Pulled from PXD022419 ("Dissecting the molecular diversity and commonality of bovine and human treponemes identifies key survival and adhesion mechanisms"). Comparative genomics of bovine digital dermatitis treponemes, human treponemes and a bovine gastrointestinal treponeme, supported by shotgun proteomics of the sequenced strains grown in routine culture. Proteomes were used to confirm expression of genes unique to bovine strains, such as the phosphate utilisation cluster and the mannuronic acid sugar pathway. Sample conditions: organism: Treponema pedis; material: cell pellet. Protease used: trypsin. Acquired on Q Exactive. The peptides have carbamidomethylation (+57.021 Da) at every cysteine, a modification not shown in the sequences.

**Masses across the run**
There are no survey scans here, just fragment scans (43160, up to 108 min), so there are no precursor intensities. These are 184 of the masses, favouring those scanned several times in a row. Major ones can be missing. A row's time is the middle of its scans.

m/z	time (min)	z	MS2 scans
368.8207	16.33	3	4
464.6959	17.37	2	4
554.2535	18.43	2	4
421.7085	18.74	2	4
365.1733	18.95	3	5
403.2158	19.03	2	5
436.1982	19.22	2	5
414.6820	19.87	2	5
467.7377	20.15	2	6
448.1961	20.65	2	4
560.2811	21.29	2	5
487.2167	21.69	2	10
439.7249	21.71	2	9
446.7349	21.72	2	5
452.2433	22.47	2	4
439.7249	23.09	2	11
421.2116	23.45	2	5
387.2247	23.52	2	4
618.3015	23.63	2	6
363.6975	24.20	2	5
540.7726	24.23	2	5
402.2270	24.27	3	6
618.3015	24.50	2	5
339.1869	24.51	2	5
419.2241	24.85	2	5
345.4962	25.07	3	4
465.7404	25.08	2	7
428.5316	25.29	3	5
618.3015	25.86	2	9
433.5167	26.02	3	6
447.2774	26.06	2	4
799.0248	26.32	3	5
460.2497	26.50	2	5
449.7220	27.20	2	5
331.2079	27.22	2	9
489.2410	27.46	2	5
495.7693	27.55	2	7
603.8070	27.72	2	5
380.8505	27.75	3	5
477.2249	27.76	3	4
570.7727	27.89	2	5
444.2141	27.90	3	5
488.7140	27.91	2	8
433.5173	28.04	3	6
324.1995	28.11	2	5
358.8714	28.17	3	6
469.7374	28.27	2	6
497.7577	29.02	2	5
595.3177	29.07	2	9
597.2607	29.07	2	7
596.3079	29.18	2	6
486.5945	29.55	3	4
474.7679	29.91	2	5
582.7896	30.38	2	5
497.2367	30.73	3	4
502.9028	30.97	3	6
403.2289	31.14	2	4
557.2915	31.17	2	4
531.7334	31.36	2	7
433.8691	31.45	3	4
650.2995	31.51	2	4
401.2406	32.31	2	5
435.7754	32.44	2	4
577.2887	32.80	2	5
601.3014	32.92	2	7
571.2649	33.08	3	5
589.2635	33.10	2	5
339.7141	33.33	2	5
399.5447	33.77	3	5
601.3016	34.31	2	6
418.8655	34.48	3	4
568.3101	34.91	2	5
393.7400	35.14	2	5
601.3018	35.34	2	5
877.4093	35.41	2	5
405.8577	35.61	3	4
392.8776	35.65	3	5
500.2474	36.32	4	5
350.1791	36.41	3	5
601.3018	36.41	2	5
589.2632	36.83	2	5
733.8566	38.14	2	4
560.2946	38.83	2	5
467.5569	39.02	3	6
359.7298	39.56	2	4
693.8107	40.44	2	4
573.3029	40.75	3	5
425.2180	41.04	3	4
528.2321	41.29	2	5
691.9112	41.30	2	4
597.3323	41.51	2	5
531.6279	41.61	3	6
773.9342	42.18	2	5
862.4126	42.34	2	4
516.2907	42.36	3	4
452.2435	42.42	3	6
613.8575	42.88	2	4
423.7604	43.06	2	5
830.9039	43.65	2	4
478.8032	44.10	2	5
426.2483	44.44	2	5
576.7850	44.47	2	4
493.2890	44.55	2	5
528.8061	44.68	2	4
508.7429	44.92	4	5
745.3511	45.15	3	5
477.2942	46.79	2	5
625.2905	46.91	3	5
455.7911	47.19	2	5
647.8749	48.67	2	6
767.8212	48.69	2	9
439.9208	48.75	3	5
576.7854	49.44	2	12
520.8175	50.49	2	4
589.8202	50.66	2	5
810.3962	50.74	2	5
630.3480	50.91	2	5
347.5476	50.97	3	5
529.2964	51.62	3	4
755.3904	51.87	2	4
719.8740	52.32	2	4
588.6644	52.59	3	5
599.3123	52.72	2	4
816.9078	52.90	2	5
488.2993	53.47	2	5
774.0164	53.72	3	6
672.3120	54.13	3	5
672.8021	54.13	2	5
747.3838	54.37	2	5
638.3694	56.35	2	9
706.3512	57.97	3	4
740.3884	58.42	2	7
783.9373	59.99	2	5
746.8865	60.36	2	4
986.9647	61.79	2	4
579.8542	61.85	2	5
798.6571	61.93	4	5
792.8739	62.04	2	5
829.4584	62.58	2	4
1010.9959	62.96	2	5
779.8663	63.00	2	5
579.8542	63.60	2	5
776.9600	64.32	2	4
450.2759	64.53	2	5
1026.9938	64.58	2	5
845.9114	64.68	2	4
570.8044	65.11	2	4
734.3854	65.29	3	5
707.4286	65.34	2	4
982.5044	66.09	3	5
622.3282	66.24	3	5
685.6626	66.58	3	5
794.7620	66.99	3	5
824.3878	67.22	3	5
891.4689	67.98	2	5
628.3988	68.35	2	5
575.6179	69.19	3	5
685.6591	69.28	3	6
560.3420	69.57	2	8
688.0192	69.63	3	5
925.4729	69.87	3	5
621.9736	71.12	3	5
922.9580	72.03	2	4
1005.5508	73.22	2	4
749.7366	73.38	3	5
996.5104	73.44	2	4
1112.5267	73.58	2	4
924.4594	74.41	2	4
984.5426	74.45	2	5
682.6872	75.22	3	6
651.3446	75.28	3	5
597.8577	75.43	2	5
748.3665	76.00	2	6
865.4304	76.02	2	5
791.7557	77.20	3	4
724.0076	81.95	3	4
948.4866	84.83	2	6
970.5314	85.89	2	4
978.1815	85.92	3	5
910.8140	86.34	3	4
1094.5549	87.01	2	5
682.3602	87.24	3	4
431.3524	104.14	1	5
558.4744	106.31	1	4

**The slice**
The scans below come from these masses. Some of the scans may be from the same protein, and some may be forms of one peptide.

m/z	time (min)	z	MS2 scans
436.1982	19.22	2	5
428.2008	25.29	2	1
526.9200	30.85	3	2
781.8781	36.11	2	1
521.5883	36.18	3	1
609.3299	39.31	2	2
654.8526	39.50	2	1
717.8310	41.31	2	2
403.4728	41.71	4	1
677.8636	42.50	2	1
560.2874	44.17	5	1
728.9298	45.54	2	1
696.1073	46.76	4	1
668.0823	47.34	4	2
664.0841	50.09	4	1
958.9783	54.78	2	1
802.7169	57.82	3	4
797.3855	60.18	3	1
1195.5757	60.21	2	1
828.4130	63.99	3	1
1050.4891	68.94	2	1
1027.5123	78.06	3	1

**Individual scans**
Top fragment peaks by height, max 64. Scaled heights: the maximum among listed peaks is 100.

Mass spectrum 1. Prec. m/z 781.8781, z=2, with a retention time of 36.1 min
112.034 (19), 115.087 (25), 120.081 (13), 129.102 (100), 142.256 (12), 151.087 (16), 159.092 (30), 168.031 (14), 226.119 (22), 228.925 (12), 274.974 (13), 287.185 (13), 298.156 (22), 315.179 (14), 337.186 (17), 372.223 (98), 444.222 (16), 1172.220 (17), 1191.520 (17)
Peak identities: 129.102 (y1-H2O+), 159.092 (immonium W), 226.119 (internal-PQ), 287.185 (a2+), 298.156 (b2-NH3+), 315.179 (b2+), 372.223 (y3+), 444.222 (b3+), 1191.520 (b9+)
Ranked matches:
- KWELCMQTNPQK: 0.90
Source protein: Malate dehydrogenase (TPE_1890, S6A8T0, Treponema pedis)

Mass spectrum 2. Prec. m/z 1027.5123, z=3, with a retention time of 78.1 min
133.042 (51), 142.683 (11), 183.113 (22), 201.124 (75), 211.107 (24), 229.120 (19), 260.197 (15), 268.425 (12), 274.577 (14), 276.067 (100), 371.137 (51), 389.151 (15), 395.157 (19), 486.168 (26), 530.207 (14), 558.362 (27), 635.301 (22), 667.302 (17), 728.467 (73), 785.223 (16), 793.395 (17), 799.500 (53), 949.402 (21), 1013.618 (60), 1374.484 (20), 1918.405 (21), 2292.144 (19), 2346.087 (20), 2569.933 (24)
Peak identities: 133.042 (immonium C(cam)), 201.124 (a2+), 211.107 (b2-H2O+), 229.120 (b2+), 260.197 (y2+), 276.067 (internal-CD), 371.137 (b3-H2O+), 389.151 (b3+), 486.168 (b4-H2O+), 558.362 (y5+), 728.467 (y7+), 799.500 (y8+), 1013.618 (y10+)
Ranked matches:
- EVCDIPVWHDDAQGTACITLAGLLNALK: 0.90
Source protein: Malate dehydrogenase (TPE_1890, S6A8T0, Treponema pedis)

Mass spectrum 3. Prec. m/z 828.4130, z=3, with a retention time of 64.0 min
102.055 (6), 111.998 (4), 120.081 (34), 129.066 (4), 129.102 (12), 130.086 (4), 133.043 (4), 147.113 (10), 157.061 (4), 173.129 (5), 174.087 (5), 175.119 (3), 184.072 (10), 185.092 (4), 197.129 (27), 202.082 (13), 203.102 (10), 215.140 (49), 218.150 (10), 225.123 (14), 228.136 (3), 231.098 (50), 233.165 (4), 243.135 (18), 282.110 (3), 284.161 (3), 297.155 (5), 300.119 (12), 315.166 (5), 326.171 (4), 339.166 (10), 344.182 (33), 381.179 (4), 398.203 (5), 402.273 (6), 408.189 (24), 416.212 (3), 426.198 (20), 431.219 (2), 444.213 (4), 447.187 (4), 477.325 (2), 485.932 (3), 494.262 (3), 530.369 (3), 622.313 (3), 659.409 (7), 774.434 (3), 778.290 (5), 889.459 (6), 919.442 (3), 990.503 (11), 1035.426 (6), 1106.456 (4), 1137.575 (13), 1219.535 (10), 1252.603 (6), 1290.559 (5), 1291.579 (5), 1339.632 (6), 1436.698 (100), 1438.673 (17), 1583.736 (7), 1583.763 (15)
Peak identities: 102.055 (a1+), 120.081 (immonium F), 129.102 (y1-H2O+), 130.086 (y1-NH3+), 147.113 (y1+), 174.087 (internal-NS-CO), 184.072 (internal-NS-H2O), 185.092 (internal-PS), 202.082 (internal-NS), 203.102 (internal-TE-CO), 215.140 (a2+), 218.150 (y2+), 225.123 (b2-H2O+), 228.136 (internal-LN), 231.098 (internal-TE), 243.135 (b2+), 282.110 (internal-PSD-H2O), 297.155 (internal-LNS-H2O), 300.119 (internal-PSD), 315.166 (internal-LNS), 326.171 (internal-ITE-H2O), 339.166 (b3-H2O+), 344.182 (internal-ITE), 402.273 (y4+), 416.212 (a4+), 426.198 (b4-H2O+), 444.213 (b4+), 447.187 (internal-FPSD), 530.369 (y5+), 659.409 (y6+), 774.434 (y7+), 889.459 (y8+), 990.503 (y9+), 1137.575 (y10+), 1252.603 (y11+), 1339.632 (y12+), 1436.698 (y13+), 1583.763 (y14+)
Ranked matches:
- ELNSITELFPSDFTDDEKALAK: 0.99
Source protein: Malate dehydrogenase (TPE_1890, S6A8T0, Treponema pedis)

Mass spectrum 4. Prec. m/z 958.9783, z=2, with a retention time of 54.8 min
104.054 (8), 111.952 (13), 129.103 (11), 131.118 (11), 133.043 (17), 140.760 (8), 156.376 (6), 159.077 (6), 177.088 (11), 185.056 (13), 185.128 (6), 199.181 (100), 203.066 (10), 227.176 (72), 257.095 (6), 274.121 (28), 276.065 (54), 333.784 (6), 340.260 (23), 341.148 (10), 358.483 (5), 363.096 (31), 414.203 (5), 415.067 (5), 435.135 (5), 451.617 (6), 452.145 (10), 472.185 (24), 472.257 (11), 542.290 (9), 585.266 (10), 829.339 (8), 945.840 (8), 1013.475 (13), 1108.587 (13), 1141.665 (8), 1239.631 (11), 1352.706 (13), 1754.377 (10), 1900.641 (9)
Peak identities: 104.054 (immonium M), 133.043 (immonium C(cam)), 159.077 (y2-H2O+), 177.088 (y2+), 185.056 (internal-DS-H2O), 185.128 (internal-LA), 199.181 (a2+), 203.066 (internal-DS), 227.176 (b2+), 274.121 (internal-IC), 276.065 (internal-CD), 340.260 (b3+), 341.148 (internal-PEN), 363.096 (internal-CDS), 452.145 (y4+), 472.185 (internal-PENM), 472.257 (internal-NMII), 585.266 (internal-PENMI), 1108.587 (b11+), 1239.631 (b12+), 1352.706 (b13+)
Ranked matches:
- LILADGGKPENMIICDSA: 0.90
Source protein: Malate dehydrogenase (TPE_1890, S6A8T0, Treponema pedis)

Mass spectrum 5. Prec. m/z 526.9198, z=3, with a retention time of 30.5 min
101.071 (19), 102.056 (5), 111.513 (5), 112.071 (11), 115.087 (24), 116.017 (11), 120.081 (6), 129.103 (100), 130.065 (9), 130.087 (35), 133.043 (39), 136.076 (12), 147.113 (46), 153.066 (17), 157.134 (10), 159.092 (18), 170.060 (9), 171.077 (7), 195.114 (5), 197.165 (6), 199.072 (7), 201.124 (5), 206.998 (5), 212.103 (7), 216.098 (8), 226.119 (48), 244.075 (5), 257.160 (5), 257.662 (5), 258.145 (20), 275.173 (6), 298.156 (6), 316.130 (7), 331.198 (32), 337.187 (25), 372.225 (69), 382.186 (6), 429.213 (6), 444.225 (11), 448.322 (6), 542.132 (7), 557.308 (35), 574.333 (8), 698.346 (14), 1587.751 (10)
Peak identities: 101.071 (immonium Q), 102.056 (immonium E), 129.103 (y1-H2O+), 130.087 (y1-NH3+), 133.043 (immonium C(cam)), 147.113 (y1+), 159.092 (immonium W), 257.160 (y2-H2O+), 258.145 (y2-NH3+), 275.173 (y2+), 298.156 (b2-NH3+), 372.225 (y3+), 429.213 (internal-WEL), 444.225 (b3+), 557.308 (b4+), 698.346 (y6-NH3+)
Ranked matches:
- KWELCM(ox)QTNPQK: 0.90
Source protein: Malate dehydrogenase (TPE_1890, S6A8T0, Treponema pedis)

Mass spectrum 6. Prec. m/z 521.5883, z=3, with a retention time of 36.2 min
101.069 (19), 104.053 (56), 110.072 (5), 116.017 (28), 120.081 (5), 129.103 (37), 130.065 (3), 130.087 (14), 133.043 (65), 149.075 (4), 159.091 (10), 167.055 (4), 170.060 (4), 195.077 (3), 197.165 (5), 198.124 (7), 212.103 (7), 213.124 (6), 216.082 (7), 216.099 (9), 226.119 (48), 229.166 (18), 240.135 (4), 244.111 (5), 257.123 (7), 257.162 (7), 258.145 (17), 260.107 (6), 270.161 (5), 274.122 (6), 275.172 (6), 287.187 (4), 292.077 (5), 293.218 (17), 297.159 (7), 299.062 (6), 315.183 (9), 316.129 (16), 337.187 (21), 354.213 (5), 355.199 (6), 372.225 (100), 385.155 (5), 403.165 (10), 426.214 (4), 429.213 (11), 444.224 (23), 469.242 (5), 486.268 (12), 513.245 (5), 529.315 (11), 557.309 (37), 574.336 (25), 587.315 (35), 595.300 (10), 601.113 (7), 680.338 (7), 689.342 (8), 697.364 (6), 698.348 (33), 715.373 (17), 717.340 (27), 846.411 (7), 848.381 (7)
The same neutral mass as scan 1, at another charge and at about the same time. Shared peaks include scan 1's b2+, b3+ and y3+.
Peak identities: 101.069 (immonium Q), 104.053 (immonium M), 129.103 (y1-H2O+), 130.087 (y1-NH3+), 133.043 (immonium C(cam)), 159.091 (immonium W), 198.124 (internal-PQ-CO), 212.103 (internal-NP), 216.099 (internal-TN), 226.119 (internal-PQ), 257.162 (y2-H2O+), 258.145 (y2-NH3+), 260.107 (internal-MQ), 274.122 (internal-LC), 275.172 (y2+), 287.187 (a2+), 292.077 (internal-CM), 315.183 (b2+), 316.129 (internal-WE), 354.213 (y3-H2O+), 355.199 (y3-NH3+), 372.225 (y3+), 385.155 (internal-ELC-H2O), 403.165 (internal-ELC), 426.214 (b3-H2O+), 429.213 (internal-WEL), 444.224 (b3+), 469.242 (y4-NH3+), 486.268 (y4+), 529.315 (a4+), 557.309 (b4+), 587.315 (y5+), 689.342 (a5+), 697.364 (y6-H2O+), 698.348 (y6-NH3+), 715.373 (y6+), 717.340 (b5+), 846.411 (y7+), 848.381 (b6+)
Ranked matches:
- KWELCMQTNPQK: 0.99
Source protein: Malate dehydrogenase (TPE_1890, S6A8T0, Treponema pedis)

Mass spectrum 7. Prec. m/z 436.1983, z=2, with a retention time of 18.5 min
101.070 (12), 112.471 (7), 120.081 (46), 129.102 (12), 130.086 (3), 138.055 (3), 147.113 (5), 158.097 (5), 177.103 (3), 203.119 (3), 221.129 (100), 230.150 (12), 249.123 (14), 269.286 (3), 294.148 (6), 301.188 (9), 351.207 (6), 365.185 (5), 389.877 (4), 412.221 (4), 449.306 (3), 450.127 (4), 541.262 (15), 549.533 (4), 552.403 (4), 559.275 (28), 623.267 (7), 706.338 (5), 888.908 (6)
Peak identities: 120.081 (immonium F), 129.102 (y1-H2O+), 130.086 (y1-NH3+), 147.113 (y1+), 221.129 (a2+), 230.150 (y2-CH4SO+), 249.123 (b2+), 294.148 (y2+), 301.188 (y3-CH4SO+), 365.185 (y3+), 559.275 (y5-CH4SO+), 623.267 (y5+), 706.338 (y6-CH4SO+)
Ranked matches:
- TFEEAM(ox)K: 0.99
Source protein: Malate dehydrogenase (TPE_1890, S6A8T0, Treponema pedis)

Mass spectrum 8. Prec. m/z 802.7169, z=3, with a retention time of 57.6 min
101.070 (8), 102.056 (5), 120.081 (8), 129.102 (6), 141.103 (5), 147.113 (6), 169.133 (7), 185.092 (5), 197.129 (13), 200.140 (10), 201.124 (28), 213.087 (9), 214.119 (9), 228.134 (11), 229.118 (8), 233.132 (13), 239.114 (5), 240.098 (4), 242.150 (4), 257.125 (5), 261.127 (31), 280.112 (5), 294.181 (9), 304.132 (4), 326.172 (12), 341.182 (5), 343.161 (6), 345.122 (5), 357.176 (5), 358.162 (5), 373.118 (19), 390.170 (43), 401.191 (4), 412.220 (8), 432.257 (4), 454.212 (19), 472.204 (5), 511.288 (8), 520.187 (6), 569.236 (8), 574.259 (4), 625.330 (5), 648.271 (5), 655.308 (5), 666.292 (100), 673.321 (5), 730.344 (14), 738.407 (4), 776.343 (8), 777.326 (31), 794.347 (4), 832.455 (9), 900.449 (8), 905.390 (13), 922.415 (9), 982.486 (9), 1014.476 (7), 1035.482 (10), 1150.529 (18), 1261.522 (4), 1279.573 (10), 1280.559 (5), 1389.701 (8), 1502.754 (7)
Peak identities: 101.070 (immonium Q), 102.056 (immonium E), 120.081 (immonium F), 129.102 (y1-H2O+), 147.113 (y1+), 185.092 (internal-PS), 197.129 (b2-CH4SO+), 200.140 (internal-NL-CO), 213.087 (internal-PD), 214.119 (internal-VN), 228.134 (internal-NL), 233.132 (a2+), 242.150 (internal-IQ), 257.125 (internal-QQ), 261.127 (b2+), 294.181 (y2+), 326.172 (b3-CH4SO+), 341.182 (internal-PSVG), 357.176 (internal-NLE), 358.162 (internal-LED), 373.118 (internal-PDC), 390.170 (b3+), 412.220 (internal-PSVGA), 454.212 (y3+), 472.204 (internal-NLED), 511.288 (internal-PSVGAV), 520.187 (internal-PDCF), 569.236 (y4+), 574.259 (b5+), 648.271 (y5-H2O+), 655.308 (b6-H2O+), 666.292 (y5+), 673.321 (b6+), 730.344 (b7+), 776.343 (y6-H2O+), 777.326 (y6-NH3+), 794.347 (y6+), 900.449 (b9+), 905.390 (y7-NH3+), 922.415 (y7+), 1014.476 (b10+), 1035.482 (y8+), 1150.529 (y9+), 1279.573 (y10+)
Ranked matches:
- M(ox)LEPSVGAVNLEDIQQPDCFK: 0.99
Source protein: Malate dehydrogenase (TPE_1890, S6A8T0, Treponema pedis)
Probable second peptide in the scan: DINFM(ox)GVIITNENVTLADKER (3+), giving 229.118 (b2+), 343.161 (b3+), 432.257 (y3+), 832.455 (y7+), 1389.701 (y12+)

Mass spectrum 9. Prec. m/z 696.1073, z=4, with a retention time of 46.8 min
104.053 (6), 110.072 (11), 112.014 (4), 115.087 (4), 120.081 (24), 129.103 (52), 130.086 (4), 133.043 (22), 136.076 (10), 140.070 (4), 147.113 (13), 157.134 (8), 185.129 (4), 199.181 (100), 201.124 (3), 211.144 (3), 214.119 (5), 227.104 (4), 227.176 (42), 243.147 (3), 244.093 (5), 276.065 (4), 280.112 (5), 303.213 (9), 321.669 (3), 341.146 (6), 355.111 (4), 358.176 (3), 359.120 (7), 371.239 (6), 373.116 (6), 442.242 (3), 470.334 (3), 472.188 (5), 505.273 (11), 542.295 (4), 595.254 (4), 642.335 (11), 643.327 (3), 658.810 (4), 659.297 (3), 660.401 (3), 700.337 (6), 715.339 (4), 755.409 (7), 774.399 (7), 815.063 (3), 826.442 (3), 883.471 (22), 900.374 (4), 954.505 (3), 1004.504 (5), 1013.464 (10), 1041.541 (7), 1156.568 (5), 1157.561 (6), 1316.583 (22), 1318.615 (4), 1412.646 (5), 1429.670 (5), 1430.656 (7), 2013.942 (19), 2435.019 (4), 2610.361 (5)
Compared with scan 4, the neutral mass is about 864.46 Da heavier. Shared peaks include that scan's b2+. Moved by the same mass: scan 4's y2+ to 1041.541 (y10+ here), y4+ to 1316.583 (y12+ here).
Peak identities: 104.053 (immonium M), 110.072 (immonium H), 129.103 (y1-H2O+), 130.086 (y1-NH3+), 133.043 (immonium C(cam)), 147.113 (y1+), 157.134 (internal-LA-CO), 185.129 (internal-LA), 199.181 (a2+), 227.104 (internal-PE), 227.176 (b2+), 243.147 (internal-GGK), 244.093 (internal-EN), 276.065 (internal-CD), 303.213 (y2+), 321.669 (y5++), 341.146 (internal-PEN), 442.242 (y8++), 472.188 (internal-PENM), 505.273 (y4+), 642.335 (y5+), 658.810 (y12++), 715.339 (y13++), 755.409 (y6+), 826.442 (y7+), 883.471 (y8+), 954.505 (y9+), 1041.541 (y10+), 1156.568 (y11+), 1157.561 (y11+ iso1), 1316.583 (y12+), 1412.646 (y13-NH3+), 1429.670 (y13+), 2013.942 (y18+)
Ranked matches:
- LILADGGKPENMIICDSAGALHSDRK: 0.99
Source protein: Malate dehydrogenase (TPE_1890, S6A8T0, Treponema pedis)

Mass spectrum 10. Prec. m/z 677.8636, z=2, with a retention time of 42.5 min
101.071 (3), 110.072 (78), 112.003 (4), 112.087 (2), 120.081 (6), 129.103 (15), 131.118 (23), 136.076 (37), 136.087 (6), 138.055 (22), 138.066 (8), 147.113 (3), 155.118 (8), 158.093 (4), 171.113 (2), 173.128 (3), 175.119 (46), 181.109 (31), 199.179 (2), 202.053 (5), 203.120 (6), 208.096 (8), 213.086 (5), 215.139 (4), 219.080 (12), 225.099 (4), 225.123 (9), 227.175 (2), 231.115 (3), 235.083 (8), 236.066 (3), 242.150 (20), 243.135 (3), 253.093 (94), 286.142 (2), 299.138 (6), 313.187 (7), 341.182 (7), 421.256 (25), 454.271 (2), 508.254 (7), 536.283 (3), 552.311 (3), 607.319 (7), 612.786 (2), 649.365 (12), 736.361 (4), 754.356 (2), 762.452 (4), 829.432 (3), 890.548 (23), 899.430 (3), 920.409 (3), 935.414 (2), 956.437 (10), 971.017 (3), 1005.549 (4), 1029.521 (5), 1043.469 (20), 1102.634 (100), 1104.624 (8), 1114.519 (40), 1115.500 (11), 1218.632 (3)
Peak identities: 110.072 (immonium H), 112.087 (immonium R-NH3), 120.081 (immonium F), 158.093 (y1-NH3+), 175.119 (y1+), 199.179 (internal-II-CO), 213.086 (internal-DP), 225.099 (a2+), 227.175 (internal-II), 235.083 (b2-H2O+), 253.093 (b2+), 341.182 (internal-PDK), 421.256 (y3+), 536.283 (y4+), 649.365 (y5+), 762.452 (y6+), 890.548 (y7+), 1102.634 (y9+)
Ranked matches:
- HDPDKIIDFVR: 0.99
Source protein: Malate dehydrogenase (TPE_1890, S6A8T0, Treponema pedis)
Probable second peptide in the scan: LQASGYEVAFDR (2+), giving 242.150 (b2+), 313.187 (b3+), 508.254 (y4+), 607.319 (y5+), 736.361 (y6+), 899.430 (y7+), 1114.519 (y10+)

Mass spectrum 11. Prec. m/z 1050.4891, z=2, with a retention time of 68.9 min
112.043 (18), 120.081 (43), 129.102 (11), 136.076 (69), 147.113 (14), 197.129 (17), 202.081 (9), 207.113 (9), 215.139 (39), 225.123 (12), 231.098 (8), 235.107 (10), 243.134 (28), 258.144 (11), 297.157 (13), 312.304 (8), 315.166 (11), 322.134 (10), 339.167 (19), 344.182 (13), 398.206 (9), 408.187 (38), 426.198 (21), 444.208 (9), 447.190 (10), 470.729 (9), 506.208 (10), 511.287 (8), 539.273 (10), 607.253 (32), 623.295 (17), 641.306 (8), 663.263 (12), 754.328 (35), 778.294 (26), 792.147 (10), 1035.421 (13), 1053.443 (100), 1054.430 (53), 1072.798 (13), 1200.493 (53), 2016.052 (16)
Against scan 3, this peptide measures about 383.25 Da lighter. The peaks in common include that scan's b2+, b4+ and y1+. Moved by the same mass: that scan's y8+ to 506.208 (y4+ here), y9+ to 607.253 (y5+ here), y10+ to 754.328 (y6+ here), y13+ to 1053.443 (y9+ here), y14+ to 1200.493 (y10+ here).
Peak identities: 120.081 (immonium F), 129.102 (y1-H2O+), 147.113 (y1+), 202.081 (internal-NS), 215.139 (a2+), 225.123 (b2-H2O+), 231.098 (internal-TE), 243.134 (b2+), 258.144 (y2-H2O+), 297.157 (internal-LNS-H2O), 315.166 (internal-LNS), 339.167 (b3-H2O+), 344.182 (internal-ITE), 426.198 (b4-H2O+), 444.208 (b4+), 447.190 (internal-FPSD), 506.208 (y4+), 539.273 (b5-H2O+), 607.253 (y5+), 641.306 (b6-NH3+), 663.263 (internal-PSDFTD), 754.328 (y6+), 1035.421 (y9-H2O+), 1053.443 (y9+), 1200.493 (y10+)
Ranked matches:
- ELNSITELFPSDFTDDEK: 0.90
Source protein: Malate dehydrogenase (TPE_1890, S6A8T0, Treponema pedis)

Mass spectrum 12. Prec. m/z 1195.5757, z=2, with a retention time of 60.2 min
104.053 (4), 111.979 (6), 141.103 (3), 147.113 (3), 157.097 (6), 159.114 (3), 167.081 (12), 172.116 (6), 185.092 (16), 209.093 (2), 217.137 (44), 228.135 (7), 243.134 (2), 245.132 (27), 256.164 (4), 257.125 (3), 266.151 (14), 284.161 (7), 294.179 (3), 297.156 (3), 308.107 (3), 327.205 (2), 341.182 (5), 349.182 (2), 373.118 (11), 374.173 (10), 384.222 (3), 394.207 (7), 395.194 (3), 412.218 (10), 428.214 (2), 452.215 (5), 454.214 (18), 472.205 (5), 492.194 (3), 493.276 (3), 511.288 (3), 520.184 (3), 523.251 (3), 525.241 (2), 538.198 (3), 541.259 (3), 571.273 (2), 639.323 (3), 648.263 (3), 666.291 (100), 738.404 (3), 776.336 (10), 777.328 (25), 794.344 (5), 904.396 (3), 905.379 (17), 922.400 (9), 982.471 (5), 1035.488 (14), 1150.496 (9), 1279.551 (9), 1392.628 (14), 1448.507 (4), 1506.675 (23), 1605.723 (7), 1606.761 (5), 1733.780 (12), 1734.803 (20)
Relative to scan 8, the neutral mass is about 15.99 Da lighter. Shared peaks include that scan's y1+, y2+, y3+, y5+, y6+, y7+, y8+ and y10+. Shifted by that mass: that scan's b2+ to 245.132, b3+ to 374.173.
Peak identities: 104.053 (immonium M), 147.113 (y1+), 157.097 (internal-VG), 167.081 (internal-PS-H2O), 185.092 (internal-PS), 217.137 (a2+), 228.135 (internal-NL), 243.134 (internal-LE), 245.132 (b2+), 257.125 (internal-QQ), 266.151 (internal-PSV-H2O), 284.161 (internal-PSV), 294.179 (y2+), 308.107 (internal-CF), 341.182 (internal-PSVG), 373.118 (internal-PDC), 374.173 (b3+), 412.218 (internal-PSVGA), 454.214 (y3+), 472.205 (internal-NLED), 511.288 (internal-PSVGAV), 520.184 (internal-PDCF), 639.323 (b6-H2O+), 666.291 (y5+), 776.336 (y6-H2O+), 777.328 (y6-NH3+), 794.344 (y6+), 904.396 (y7-H2O+), 905.379 (y7-NH3+), 922.400 (y7+), 1035.488 (y8+), 1150.496 (y9+), 1279.551 (y10+), 1392.628 (y11+), 1506.675 (y12+), 1605.723 (y13+), 1733.780 (y15+)
Ranked matches:
- MLEPSVGAVNLEDIQQPDCFK: 0.99
Source protein: Malate dehydrogenase (TPE_1890, S6A8T0, Treponema pedis)

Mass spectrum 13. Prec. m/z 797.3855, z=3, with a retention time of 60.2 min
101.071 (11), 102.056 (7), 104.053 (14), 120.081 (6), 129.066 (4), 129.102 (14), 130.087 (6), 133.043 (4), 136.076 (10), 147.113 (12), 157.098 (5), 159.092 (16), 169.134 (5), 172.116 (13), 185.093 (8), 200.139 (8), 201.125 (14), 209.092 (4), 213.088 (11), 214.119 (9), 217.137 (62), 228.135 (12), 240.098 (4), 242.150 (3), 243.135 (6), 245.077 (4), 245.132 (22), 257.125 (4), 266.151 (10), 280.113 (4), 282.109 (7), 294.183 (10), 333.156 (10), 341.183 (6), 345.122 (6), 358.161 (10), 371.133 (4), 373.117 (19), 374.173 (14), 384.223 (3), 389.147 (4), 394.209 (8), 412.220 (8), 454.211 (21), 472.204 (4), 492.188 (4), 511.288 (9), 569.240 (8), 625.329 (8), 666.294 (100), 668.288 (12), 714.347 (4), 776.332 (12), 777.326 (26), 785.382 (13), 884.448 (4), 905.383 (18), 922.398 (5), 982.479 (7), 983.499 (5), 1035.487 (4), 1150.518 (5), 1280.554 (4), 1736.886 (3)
Same neutral mass as scan 12, in a different charge state and at about the same time. The peaks in common include that scan's b3+, y1+, y2+, y3+, y5+, y7+, y8+ and y9+.
Peak identities: 101.071 (immonium Q), 102.056 (immonium E), 104.053 (immonium M), 120.081 (immonium F), 129.066 (internal-GA), 129.102 (y1-H2O+), 130.087 (y1-NH3+), 133.043 (immonium C(cam)), 147.113 (y1+), 157.098 (internal-VG), 185.093 (internal-PS), 200.139 (internal-NL-CO), 213.088 (internal-PD), 214.119 (internal-VN), 217.137 (a2+), 228.135 (internal-NL), 242.150 (internal-IQ), 243.135 (internal-LE), 245.077 (internal-ED), 245.132 (b2+), 257.125 (internal-QQ), 294.183 (y2+), 341.183 (internal-PSVG), 358.161 (internal-LED), 373.117 (internal-PDC), 374.173 (b3+), 412.220 (internal-PSVGA), 454.211 (y3+), 472.204 (internal-NLED), 511.288 (internal-PSVGAV), 569.240 (y4+), 666.294 (y5+), 714.347 (b7+), 776.332 (y6-H2O+), 777.326 (y6-NH3+), 785.382 (b8+), 884.448 (b9+), 905.383 (y7-NH3+), 922.398 (y7+), 1035.487 (y8+), 1150.518 (y9+)
Ranked matches:
- MLEPSVGAVNLEDIQQPDCFK: 0.99
Source protein: Malate dehydrogenase (TPE_1890, S6A8T0, Treponema pedis)

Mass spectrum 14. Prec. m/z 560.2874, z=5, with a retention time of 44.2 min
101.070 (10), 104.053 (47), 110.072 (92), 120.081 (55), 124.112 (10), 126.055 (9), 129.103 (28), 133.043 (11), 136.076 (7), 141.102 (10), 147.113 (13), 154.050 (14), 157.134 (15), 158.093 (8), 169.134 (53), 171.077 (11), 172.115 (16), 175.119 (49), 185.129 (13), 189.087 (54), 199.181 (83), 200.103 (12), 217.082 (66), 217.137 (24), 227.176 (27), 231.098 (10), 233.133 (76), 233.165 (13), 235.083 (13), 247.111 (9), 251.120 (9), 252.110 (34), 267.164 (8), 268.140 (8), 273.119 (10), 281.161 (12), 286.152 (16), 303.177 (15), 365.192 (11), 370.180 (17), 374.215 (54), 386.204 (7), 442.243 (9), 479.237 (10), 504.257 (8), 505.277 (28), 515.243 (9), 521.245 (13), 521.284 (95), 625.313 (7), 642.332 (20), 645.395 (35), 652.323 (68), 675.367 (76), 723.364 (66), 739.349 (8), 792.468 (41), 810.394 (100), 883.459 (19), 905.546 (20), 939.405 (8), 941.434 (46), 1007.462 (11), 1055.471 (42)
Relative to scan 9, the neutral mass is about 16.00 Da heavier. Shared peaks include scan 9's b2+, y1+, y4+, y5+, y8+ and y8++.
Peak identities: 104.053 (immonium M), 110.072 (immonium H), 129.103 (y1-H2O+), 133.043 (immonium C(cam)), 147.113 (y1+), 199.181 (a2+), 200.103 (internal-AGA), 227.176 (b2+), 442.243 (y8++), 505.277 (y4+), 521.284 (y10++), 625.313 (y5-NH3+), 642.332 (y5+), 883.459 (y8+)
Ranked matches:
- LILADGGKPENM(ox)IICDSAGALHSDRK: 0.60
Source protein: Malate dehydrogenase (TPE_1890, S6A8T0, Treponema pedis), if the peptide is right
Probable second peptide in the scan: M(ox)IINHNMSAMFAQR (3+), giving 175.119 (y1+), 303.177 (y2+), 374.215 (y3+), 652.323 (y5+), 723.364 (y6+), 810.394 (y7+), 941.434 (y8+), 1055.471 (y9+)

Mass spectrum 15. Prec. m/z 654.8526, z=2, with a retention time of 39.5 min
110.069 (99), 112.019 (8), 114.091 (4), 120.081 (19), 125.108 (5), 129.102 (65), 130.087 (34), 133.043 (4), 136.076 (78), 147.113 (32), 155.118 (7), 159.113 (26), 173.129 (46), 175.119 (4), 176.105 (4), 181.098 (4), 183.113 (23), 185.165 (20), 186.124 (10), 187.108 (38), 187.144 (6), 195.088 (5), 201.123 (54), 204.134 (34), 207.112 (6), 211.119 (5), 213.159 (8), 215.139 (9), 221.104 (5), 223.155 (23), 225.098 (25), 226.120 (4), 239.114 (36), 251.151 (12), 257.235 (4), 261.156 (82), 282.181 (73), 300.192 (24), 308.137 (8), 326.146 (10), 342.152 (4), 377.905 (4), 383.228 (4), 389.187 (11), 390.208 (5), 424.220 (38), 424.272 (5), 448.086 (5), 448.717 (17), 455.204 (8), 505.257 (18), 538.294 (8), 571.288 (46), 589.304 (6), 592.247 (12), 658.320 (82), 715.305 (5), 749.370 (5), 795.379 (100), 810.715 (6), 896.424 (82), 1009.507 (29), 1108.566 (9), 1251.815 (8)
Peak identities: 120.081 (immonium F), 129.102 (y1-H2O+), 130.087 (y1-NH3+), 136.076 (immonium Y), 147.113 (y1+), 173.129 (a2+), 183.113 (b2-H2O+), 185.165 (internal-VL-CO), 186.124 (y2-H2O+), 187.108 (y2-NH3+), 187.144 (internal-LT-CO), 201.123 (b2+), 204.134 (y2+), 211.119 (internal-TH-CO), 213.159 (internal-VL), 215.139 (internal-LT), 221.104 (internal-TH-H2O), 225.098 (internal-HS), 239.114 (internal-TH), 261.156 (y3+), 282.181 (b3-H2O+), 300.192 (b3+), 308.137 (internal-THS-H2O), 326.146 (internal-THS), 389.187 (y7-H2O++), 424.220 (y4+), 448.717 (y8++), 505.257 (y9++), 571.288 (y5+), 589.304 (y11-H2O++), 658.320 (y6+), 795.379 (y7+), 896.424 (y8+), 1009.507 (y9+)
Ranked matches:
- LSVLTHSFYGGK: 0.99
Source protein: Malate dehydrogenase (TPE_1890, S6A8T0, Treponema pedis)

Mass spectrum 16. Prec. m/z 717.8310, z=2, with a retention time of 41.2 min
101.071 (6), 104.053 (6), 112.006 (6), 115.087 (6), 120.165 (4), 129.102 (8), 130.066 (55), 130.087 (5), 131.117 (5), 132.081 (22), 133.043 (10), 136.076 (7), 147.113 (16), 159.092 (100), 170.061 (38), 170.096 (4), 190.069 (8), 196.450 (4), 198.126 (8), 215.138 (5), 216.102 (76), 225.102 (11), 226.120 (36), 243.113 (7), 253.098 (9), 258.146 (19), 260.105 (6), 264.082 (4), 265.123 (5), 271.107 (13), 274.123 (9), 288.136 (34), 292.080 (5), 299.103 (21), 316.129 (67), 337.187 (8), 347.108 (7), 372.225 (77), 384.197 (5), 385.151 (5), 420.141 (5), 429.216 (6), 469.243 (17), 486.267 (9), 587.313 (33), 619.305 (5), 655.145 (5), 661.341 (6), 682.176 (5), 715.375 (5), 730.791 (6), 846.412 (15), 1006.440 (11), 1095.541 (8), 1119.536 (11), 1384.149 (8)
Relative to scan 6, this peptide measures about 128.10 Da lighter. The peaks in common include scan 6's y3+, y4+, y5+, y6+ and y7+. Shifted by that mass: scan 6's b3+ to 316.129 (b2+ here), b4+ to 429.216 (b3+ here).
Peak identities: 101.071 (immonium Q), 104.053 (immonium M), 129.102 (y1-H2O+), 130.087 (y1-NH3+), 133.043 (immonium C(cam)), 147.113 (y1+), 159.092 (immonium W), 226.120 (internal-PQ), 258.146 (y2-NH3+), 260.105 (internal-MQ), 264.082 (internal-CM-CO), 274.123 (internal-LC), 288.136 (a2+), 292.080 (internal-CM), 316.129 (b2+), 372.225 (y3+), 429.216 (b3+), 469.243 (y4-NH3+), 486.267 (y4+), 587.313 (y5+), 715.375 (y6+), 846.412 (y7+), 1006.440 (y8+), 1119.536 (y9+)
Ranked matches:
- WELCMQTNPQK: 0.99
Source protein: Malate dehydrogenase (TPE_1890, S6A8T0, Treponema pedis)

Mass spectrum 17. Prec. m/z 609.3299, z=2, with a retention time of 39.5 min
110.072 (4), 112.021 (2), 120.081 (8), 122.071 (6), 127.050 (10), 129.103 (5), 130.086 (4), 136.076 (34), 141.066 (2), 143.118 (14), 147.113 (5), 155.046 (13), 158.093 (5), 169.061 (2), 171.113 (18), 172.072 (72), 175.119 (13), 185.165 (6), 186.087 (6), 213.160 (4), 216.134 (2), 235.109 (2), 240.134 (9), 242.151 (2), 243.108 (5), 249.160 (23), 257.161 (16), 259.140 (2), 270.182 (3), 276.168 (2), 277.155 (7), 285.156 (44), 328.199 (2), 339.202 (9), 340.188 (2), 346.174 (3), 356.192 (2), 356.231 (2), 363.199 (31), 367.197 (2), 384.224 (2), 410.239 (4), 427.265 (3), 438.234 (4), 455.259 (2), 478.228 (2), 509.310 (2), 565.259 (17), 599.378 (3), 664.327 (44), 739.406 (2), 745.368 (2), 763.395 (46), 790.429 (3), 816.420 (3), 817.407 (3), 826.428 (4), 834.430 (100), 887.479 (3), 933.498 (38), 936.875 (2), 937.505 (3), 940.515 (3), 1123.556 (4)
Peak identities: 143.118 (internal-VA-CO), 155.046 (b2-NH3+), 158.093 (y1-NH3+), 171.113 (internal-VA), 172.072 (b2+), 175.119 (y1+), 185.165 (internal-LV-CO), 213.160 (internal-LV), 257.161 (a3+), 259.140 (y2-NH3+), 270.182 (internal-VAV), 276.168 (y2+), 285.156 (b3+), 346.174 (y3-NH3+), 356.231 (a4+), 363.199 (y3+), 367.197 (b4-NH3+), 384.224 (b4+), 427.265 (a5+), 438.234 (b5-NH3+), 455.259 (b5+), 478.228 (y4+), 565.259 (y5+), 664.327 (y6+), 763.395 (y7+), 816.420 (y8-H2O+), 817.407 (y8-NH3+), 834.430 (y8+), 933.498 (y9+)
Ranked matches:
- GNLVAVVSDSTR: 0.99
Source protein: Malate dehydrogenase (TPE_1890, S6A8T0, Treponema pedis)

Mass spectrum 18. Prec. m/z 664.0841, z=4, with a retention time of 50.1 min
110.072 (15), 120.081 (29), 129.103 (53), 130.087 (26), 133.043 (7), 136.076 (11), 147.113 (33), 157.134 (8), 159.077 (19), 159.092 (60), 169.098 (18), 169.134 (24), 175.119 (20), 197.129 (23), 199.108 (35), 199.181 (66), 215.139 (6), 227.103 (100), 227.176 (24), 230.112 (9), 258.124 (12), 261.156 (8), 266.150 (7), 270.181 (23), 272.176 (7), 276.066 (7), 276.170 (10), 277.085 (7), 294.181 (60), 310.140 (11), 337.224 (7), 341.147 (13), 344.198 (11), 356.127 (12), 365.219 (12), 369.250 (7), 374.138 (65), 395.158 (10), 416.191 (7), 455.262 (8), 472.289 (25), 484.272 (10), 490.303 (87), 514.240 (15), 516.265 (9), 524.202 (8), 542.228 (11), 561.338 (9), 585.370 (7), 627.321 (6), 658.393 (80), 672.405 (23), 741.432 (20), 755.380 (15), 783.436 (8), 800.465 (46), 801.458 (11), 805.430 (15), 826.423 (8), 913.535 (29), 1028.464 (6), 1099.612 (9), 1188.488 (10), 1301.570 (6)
Compared with scan 9, this peptide measures about 128.09 Da lighter. Recurring here: that scan's b2+. Moved by the same mass: that scan's y2+ to 175.119 (y1+ here), y5+ to 514.240 (y4+ here), y6+ to 627.321 (y5+ here), y8+ to 755.380 (y7+ here), y9+ to 826.423 (y8+ here).
Peak identities: 110.072 (immonium H), 133.043 (immonium C(cam)), 175.119 (y1+), 199.181 (a2+), 227.176 (b2+), 514.240 (y4+), 627.321 (y5+), 755.380 (y7+), 826.423 (y8+), 1028.464 (y10+), 1188.488 (y11+), 1301.570 (y12+)
Ranked matches:
- LILADGGKPENMIICDSAGALHSDR: 0.90
Source protein: Malate dehydrogenase (TPE_1890, S6A8T0, Treponema pedis)
Probable second peptide in the scan: SAAWIQSLPVTR (2+), giving 159.077 (b2+), 230.112 (b3+), 416.191 (b4+), 472.289 (y4+), 585.370 (y5+), 672.405 (y6+), 800.465 (y7+)

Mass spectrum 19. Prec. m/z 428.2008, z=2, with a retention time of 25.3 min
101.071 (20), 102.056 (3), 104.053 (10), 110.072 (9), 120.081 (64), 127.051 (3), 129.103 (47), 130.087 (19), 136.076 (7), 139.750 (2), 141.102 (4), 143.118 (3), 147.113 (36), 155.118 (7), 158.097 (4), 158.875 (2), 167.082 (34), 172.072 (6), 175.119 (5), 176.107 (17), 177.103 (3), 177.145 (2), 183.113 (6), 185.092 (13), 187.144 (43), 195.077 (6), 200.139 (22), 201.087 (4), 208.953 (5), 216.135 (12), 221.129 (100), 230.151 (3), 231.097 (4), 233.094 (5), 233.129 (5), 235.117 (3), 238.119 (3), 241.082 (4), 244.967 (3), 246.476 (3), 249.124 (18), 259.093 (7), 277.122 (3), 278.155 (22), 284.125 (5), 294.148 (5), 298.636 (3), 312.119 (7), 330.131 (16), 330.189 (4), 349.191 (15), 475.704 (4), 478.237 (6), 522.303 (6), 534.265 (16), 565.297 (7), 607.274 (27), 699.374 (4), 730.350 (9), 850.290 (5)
Against scan 7, the neutral mass is about 16.00 Da lighter. Recurring here: scan 7's b2+ and y1+. Shifted by that mass: that scan's y2+ to 278.155, y3+ to 349.191, y5+ to 607.274.
Peak identities: 102.056 (immonium E), 104.053 (immonium M), 120.081 (immonium F), 129.103 (y1-H2O+), 130.087 (y1-NH3+), 147.113 (y1+), 201.087 (internal-EA), 221.129 (a2+), 231.097 (internal-EE-CO), 241.082 (internal-EE-H2O), 249.124 (b2+), 259.093 (internal-EE), 278.155 (y2+), 312.119 (internal-EEA-H2O), 330.131 (internal-EEA), 349.191 (y3+), 478.237 (y4+), 607.274 (y5+)
Ranked matches:
- TFEEAMK: 0.99
Source protein: Malate dehydrogenase (TPE_1890, S6A8T0, Treponema pedis)

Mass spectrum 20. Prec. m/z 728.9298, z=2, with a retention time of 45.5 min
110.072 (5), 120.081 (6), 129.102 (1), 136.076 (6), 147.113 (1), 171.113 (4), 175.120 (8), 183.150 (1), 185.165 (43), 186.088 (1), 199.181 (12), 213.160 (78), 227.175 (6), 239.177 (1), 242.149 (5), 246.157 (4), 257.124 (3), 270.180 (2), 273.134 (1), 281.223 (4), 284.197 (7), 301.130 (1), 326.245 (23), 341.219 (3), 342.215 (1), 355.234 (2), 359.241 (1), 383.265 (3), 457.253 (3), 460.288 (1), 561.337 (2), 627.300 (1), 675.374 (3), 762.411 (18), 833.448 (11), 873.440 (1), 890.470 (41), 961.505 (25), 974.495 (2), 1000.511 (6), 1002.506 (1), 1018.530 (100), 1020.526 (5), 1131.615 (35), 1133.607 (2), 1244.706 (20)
Peak identities: 171.113 (internal-LG), 175.120 (y1+), 185.165 (a2+), 186.088 (internal-GAG), 199.181 (internal-LL-CO), 213.160 (b2+), 227.175 (internal-LL), 242.149 (internal-LGA), 246.157 (y2+), 257.124 (internal-GAGA), 284.197 (internal-LLG), 326.245 (b3+), 342.215 (y3-NH3+), 355.234 (internal-LLGA), 359.241 (y3+), 383.265 (internal-VLLG), 460.288 (y4+), 561.337 (y5+), 675.374 (y6+), 762.411 (y7+), 833.448 (y8+), 873.440 (y9-NH3+), 890.470 (y9+), 961.505 (y10+), 1000.511 (y11-H2O+), 1018.530 (y11+), 1131.615 (y12+), 1244.706 (y13+)
Ranked matches:
- IVLLGAGASNTTIAR: 0.99
Source protein: Malate dehydrogenase (TPE_1890, S6A8T0, Treponema pedis)

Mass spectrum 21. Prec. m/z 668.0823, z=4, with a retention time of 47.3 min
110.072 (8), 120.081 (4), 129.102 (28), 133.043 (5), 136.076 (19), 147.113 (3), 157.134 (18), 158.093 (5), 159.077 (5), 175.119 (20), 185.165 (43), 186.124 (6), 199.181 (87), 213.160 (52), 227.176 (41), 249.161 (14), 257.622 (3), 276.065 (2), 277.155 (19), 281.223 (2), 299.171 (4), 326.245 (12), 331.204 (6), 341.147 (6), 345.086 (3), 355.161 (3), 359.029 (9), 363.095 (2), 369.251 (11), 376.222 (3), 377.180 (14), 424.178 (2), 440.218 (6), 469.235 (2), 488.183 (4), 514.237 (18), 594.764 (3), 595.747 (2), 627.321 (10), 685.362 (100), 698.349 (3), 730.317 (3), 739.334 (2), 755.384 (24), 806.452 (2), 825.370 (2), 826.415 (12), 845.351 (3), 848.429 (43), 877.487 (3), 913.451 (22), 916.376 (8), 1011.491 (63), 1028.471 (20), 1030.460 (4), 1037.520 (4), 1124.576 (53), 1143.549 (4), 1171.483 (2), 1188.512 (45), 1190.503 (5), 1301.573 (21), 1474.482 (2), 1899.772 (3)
Relative to scan 18, the neutral mass is about 15.99 Da heavier. Shared peaks include that scan's y1+, y4+, y5+, y7+, y8+, y10+, y11+ and y12+.
Peak identities: 110.072 (immonium H), 133.043 (immonium C(cam)), 158.093 (y1-NH3+), 175.119 (y1+), 199.181 (a2+), 227.176 (b2+), 257.622 (y4++), 341.147 (internal-PEN), 345.086 (internal-CDS-H2O), 363.095 (internal-CDS), 376.222 (b8-NH3++), 377.180 (y3+), 488.183 (internal-PENM(ox)), 514.237 (y4+), 594.764 (y11++), 627.321 (y5+), 698.349 (y6+), 755.384 (y7+), 826.415 (y8+), 913.451 (y9+), 1028.471 (y10+), 1171.483 (y11-NH3+), 1188.512 (y11+), 1301.573 (y12+)
Ranked matches:
- LILADGGKPENM(ox)IICDSAGALHSDR: 0.99
Source protein: Malate dehydrogenase (TPE_1890, S6A8T0, Treponema pedis)
Probable second peptide in the scan: LVIYYPQEVGR (2+), giving 213.160 (b2+), 326.245 (b3+), 685.362 (y6+), 848.429 (y7+), 877.487 (b7+), 1011.491 (y8+), 1124.576 (y9+)

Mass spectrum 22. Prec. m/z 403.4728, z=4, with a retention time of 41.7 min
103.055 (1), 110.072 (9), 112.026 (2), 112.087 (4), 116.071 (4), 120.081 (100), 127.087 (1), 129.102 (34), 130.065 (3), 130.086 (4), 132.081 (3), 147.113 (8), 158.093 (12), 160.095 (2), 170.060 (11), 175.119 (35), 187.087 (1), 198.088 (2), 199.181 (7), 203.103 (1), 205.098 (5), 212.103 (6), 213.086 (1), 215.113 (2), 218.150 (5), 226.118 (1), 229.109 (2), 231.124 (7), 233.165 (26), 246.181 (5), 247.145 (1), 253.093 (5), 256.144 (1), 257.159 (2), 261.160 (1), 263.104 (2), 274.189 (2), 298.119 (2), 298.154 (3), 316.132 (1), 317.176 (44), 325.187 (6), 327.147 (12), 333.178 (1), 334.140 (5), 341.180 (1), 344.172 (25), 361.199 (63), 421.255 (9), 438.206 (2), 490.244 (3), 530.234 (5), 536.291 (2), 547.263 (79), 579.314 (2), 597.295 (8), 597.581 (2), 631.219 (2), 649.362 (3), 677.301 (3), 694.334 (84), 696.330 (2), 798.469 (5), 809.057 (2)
Relative to scan 10, this peptide measures about 256.15 Da heavier. The peaks in common include that scan's y1+, y3+, y4+ and y5+.
Peak identities: 110.072 (immonium H), 112.087 (immonium R-NH3), 120.081 (immonium F), 158.093 (y1-NH3+), 175.119 (y1+), 257.159 (b3+), 274.189 (y2+), 325.187 (y5++), 341.180 (internal-PDK), 421.255 (y3+), 536.291 (y4+), 649.362 (y5+)
Ranked matches:
- AGKHDPDKIIDFVR: 0.90
Source protein: Malate dehydrogenase (TPE_1890, S6A8T0, Treponema pedis)

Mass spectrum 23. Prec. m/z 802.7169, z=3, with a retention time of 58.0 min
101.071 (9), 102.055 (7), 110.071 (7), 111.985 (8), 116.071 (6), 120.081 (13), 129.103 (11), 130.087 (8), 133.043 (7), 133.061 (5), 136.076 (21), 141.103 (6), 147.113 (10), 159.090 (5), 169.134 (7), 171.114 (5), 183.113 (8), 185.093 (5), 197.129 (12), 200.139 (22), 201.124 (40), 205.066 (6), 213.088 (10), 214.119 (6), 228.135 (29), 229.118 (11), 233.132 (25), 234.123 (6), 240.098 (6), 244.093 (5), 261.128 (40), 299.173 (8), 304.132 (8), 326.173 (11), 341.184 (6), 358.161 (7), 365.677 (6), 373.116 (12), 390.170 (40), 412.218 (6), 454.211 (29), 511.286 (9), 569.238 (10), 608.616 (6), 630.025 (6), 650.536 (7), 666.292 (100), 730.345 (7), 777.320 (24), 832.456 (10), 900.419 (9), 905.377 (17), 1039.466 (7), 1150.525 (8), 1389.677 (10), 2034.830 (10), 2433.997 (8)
The same precursor as scan 8 and at about the same time. The peaks in common include scan 8's b2+, b3+, b7+, y1+, y3+, y4+, y5+ and y9+.
Peak identities: 101.071 (immonium Q), 102.055 (immonium E), 120.081 (immonium F), 129.103 (y1-H2O+), 130.087 (y1-NH3+), 133.043 (immonium C(cam)), 147.113 (y1+), 171.114 (internal-AV), 185.093 (internal-PS), 197.129 (b2-CH4SO+), 200.139 (internal-NL-CO), 201.124 (internal-DI-CO), 213.088 (internal-PD), 214.119 (internal-VN), 228.135 (internal-NL), 229.118 (internal-DI), 233.132 (a2+), 261.128 (b2+), 326.173 (b3-CH4SO+), 341.184 (internal-PSVG), 358.161 (internal-LED), 373.116 (internal-PDC), 390.170 (b3+), 412.218 (internal-PSVGA), 454.211 (y3+), 511.286 (internal-PSVGAV), 569.238 (y4+), 666.292 (y5+), 730.345 (b7+), 777.320 (y6-NH3+), 905.377 (y7-NH3+), 1150.525 (y9+)
Ranked matches:
- M(ox)LEPSVGAVNLEDIQQPDCFK: 0.90
Source protein: Malate dehydrogenase (TPE_1890, S6A8T0, Treponema pedis)

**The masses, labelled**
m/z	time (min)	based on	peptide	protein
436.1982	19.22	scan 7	TFEEAM(ox)K	Malate dehydrogenase (S6A8T0)
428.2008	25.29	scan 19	TFEEAMK	Malate dehydrogenase (S6A8T0)
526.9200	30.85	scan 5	KWELCM(ox)QTNPQK	Malate dehydrogenase (S6A8T0)
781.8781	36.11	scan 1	KWELCMQTNPQK	Malate dehydrogenase (S6A8T0)
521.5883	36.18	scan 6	KWELCMQTNPQK	Malate dehydrogenase (S6A8T0)
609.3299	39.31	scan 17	GNLVAVVSDSTR	Malate dehydrogenase (S6A8T0)
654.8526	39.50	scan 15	LSVLTHSFYGGK	Malate dehydrogenase (S6A8T0)
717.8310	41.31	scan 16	WELCMQTNPQK	Malate dehydrogenase (S6A8T0)
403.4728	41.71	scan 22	AGKHDPDKIIDFVR	Malate dehydrogenase (S6A8T0)
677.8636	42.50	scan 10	HDPDKIIDFVR	Malate dehydrogenase (S6A8T0)
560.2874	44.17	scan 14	LILADGGKPENM(ox)IICDSAGALHSDRK (uncertain)	Malate dehydrogenase (S6A8T0), if the peptide is right
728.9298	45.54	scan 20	IVLLGAGASNTTIAR	Malate dehydrogenase (S6A8T0)
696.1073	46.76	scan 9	LILADGGKPENMIICDSAGALHSDRK	Malate dehydrogenase (S6A8T0)
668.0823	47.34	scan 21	LILADGGKPENM(ox)IICDSAGALHSDR	Malate dehydrogenase (S6A8T0)
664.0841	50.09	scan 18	LILADGGKPENMIICDSAGALHSDR	Malate dehydrogenase (S6A8T0)
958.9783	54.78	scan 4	LILADGGKPENMIICDSA	Malate dehydrogenase (S6A8T0)
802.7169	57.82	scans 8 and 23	M(ox)LEPSVGAVNLEDIQQPDCFK	Malate dehydrogenase (S6A8T0)
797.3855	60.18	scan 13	MLEPSVGAVNLEDIQQPDCFK	Malate dehydrogenase (S6A8T0)
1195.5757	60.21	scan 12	MLEPSVGAVNLEDIQQPDCFK	Malate dehydrogenase (S6A8T0)
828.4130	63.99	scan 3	ELNSITELFPSDFTDDEKALAK	Malate dehydrogenase (S6A8T0)
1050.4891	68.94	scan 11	ELNSITELFPSDFTDDEK	Malate dehydrogenase (S6A8T0)
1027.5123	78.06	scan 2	EVCDIPVWHDDAQGTACITLAGLLNALK	Malate dehydrogenase (S6A8T0)

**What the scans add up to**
- Scans 1, 2, 3, 4, 5, 6, 7, 8, 9, 10, 11, 12, 13, 15, 16, 17, 18, 19, 20, 21, 22 and 23: 15 peptides of Malate dehydrogenase (TPE_1890, S6A8T0, Treponema pedis). These scans cover residues 7-28, 35-46, 90-101, 153-187, 194-221, 232-272, 283-294 and 297-303 of its 498 residues. Scan 14 may belong here too.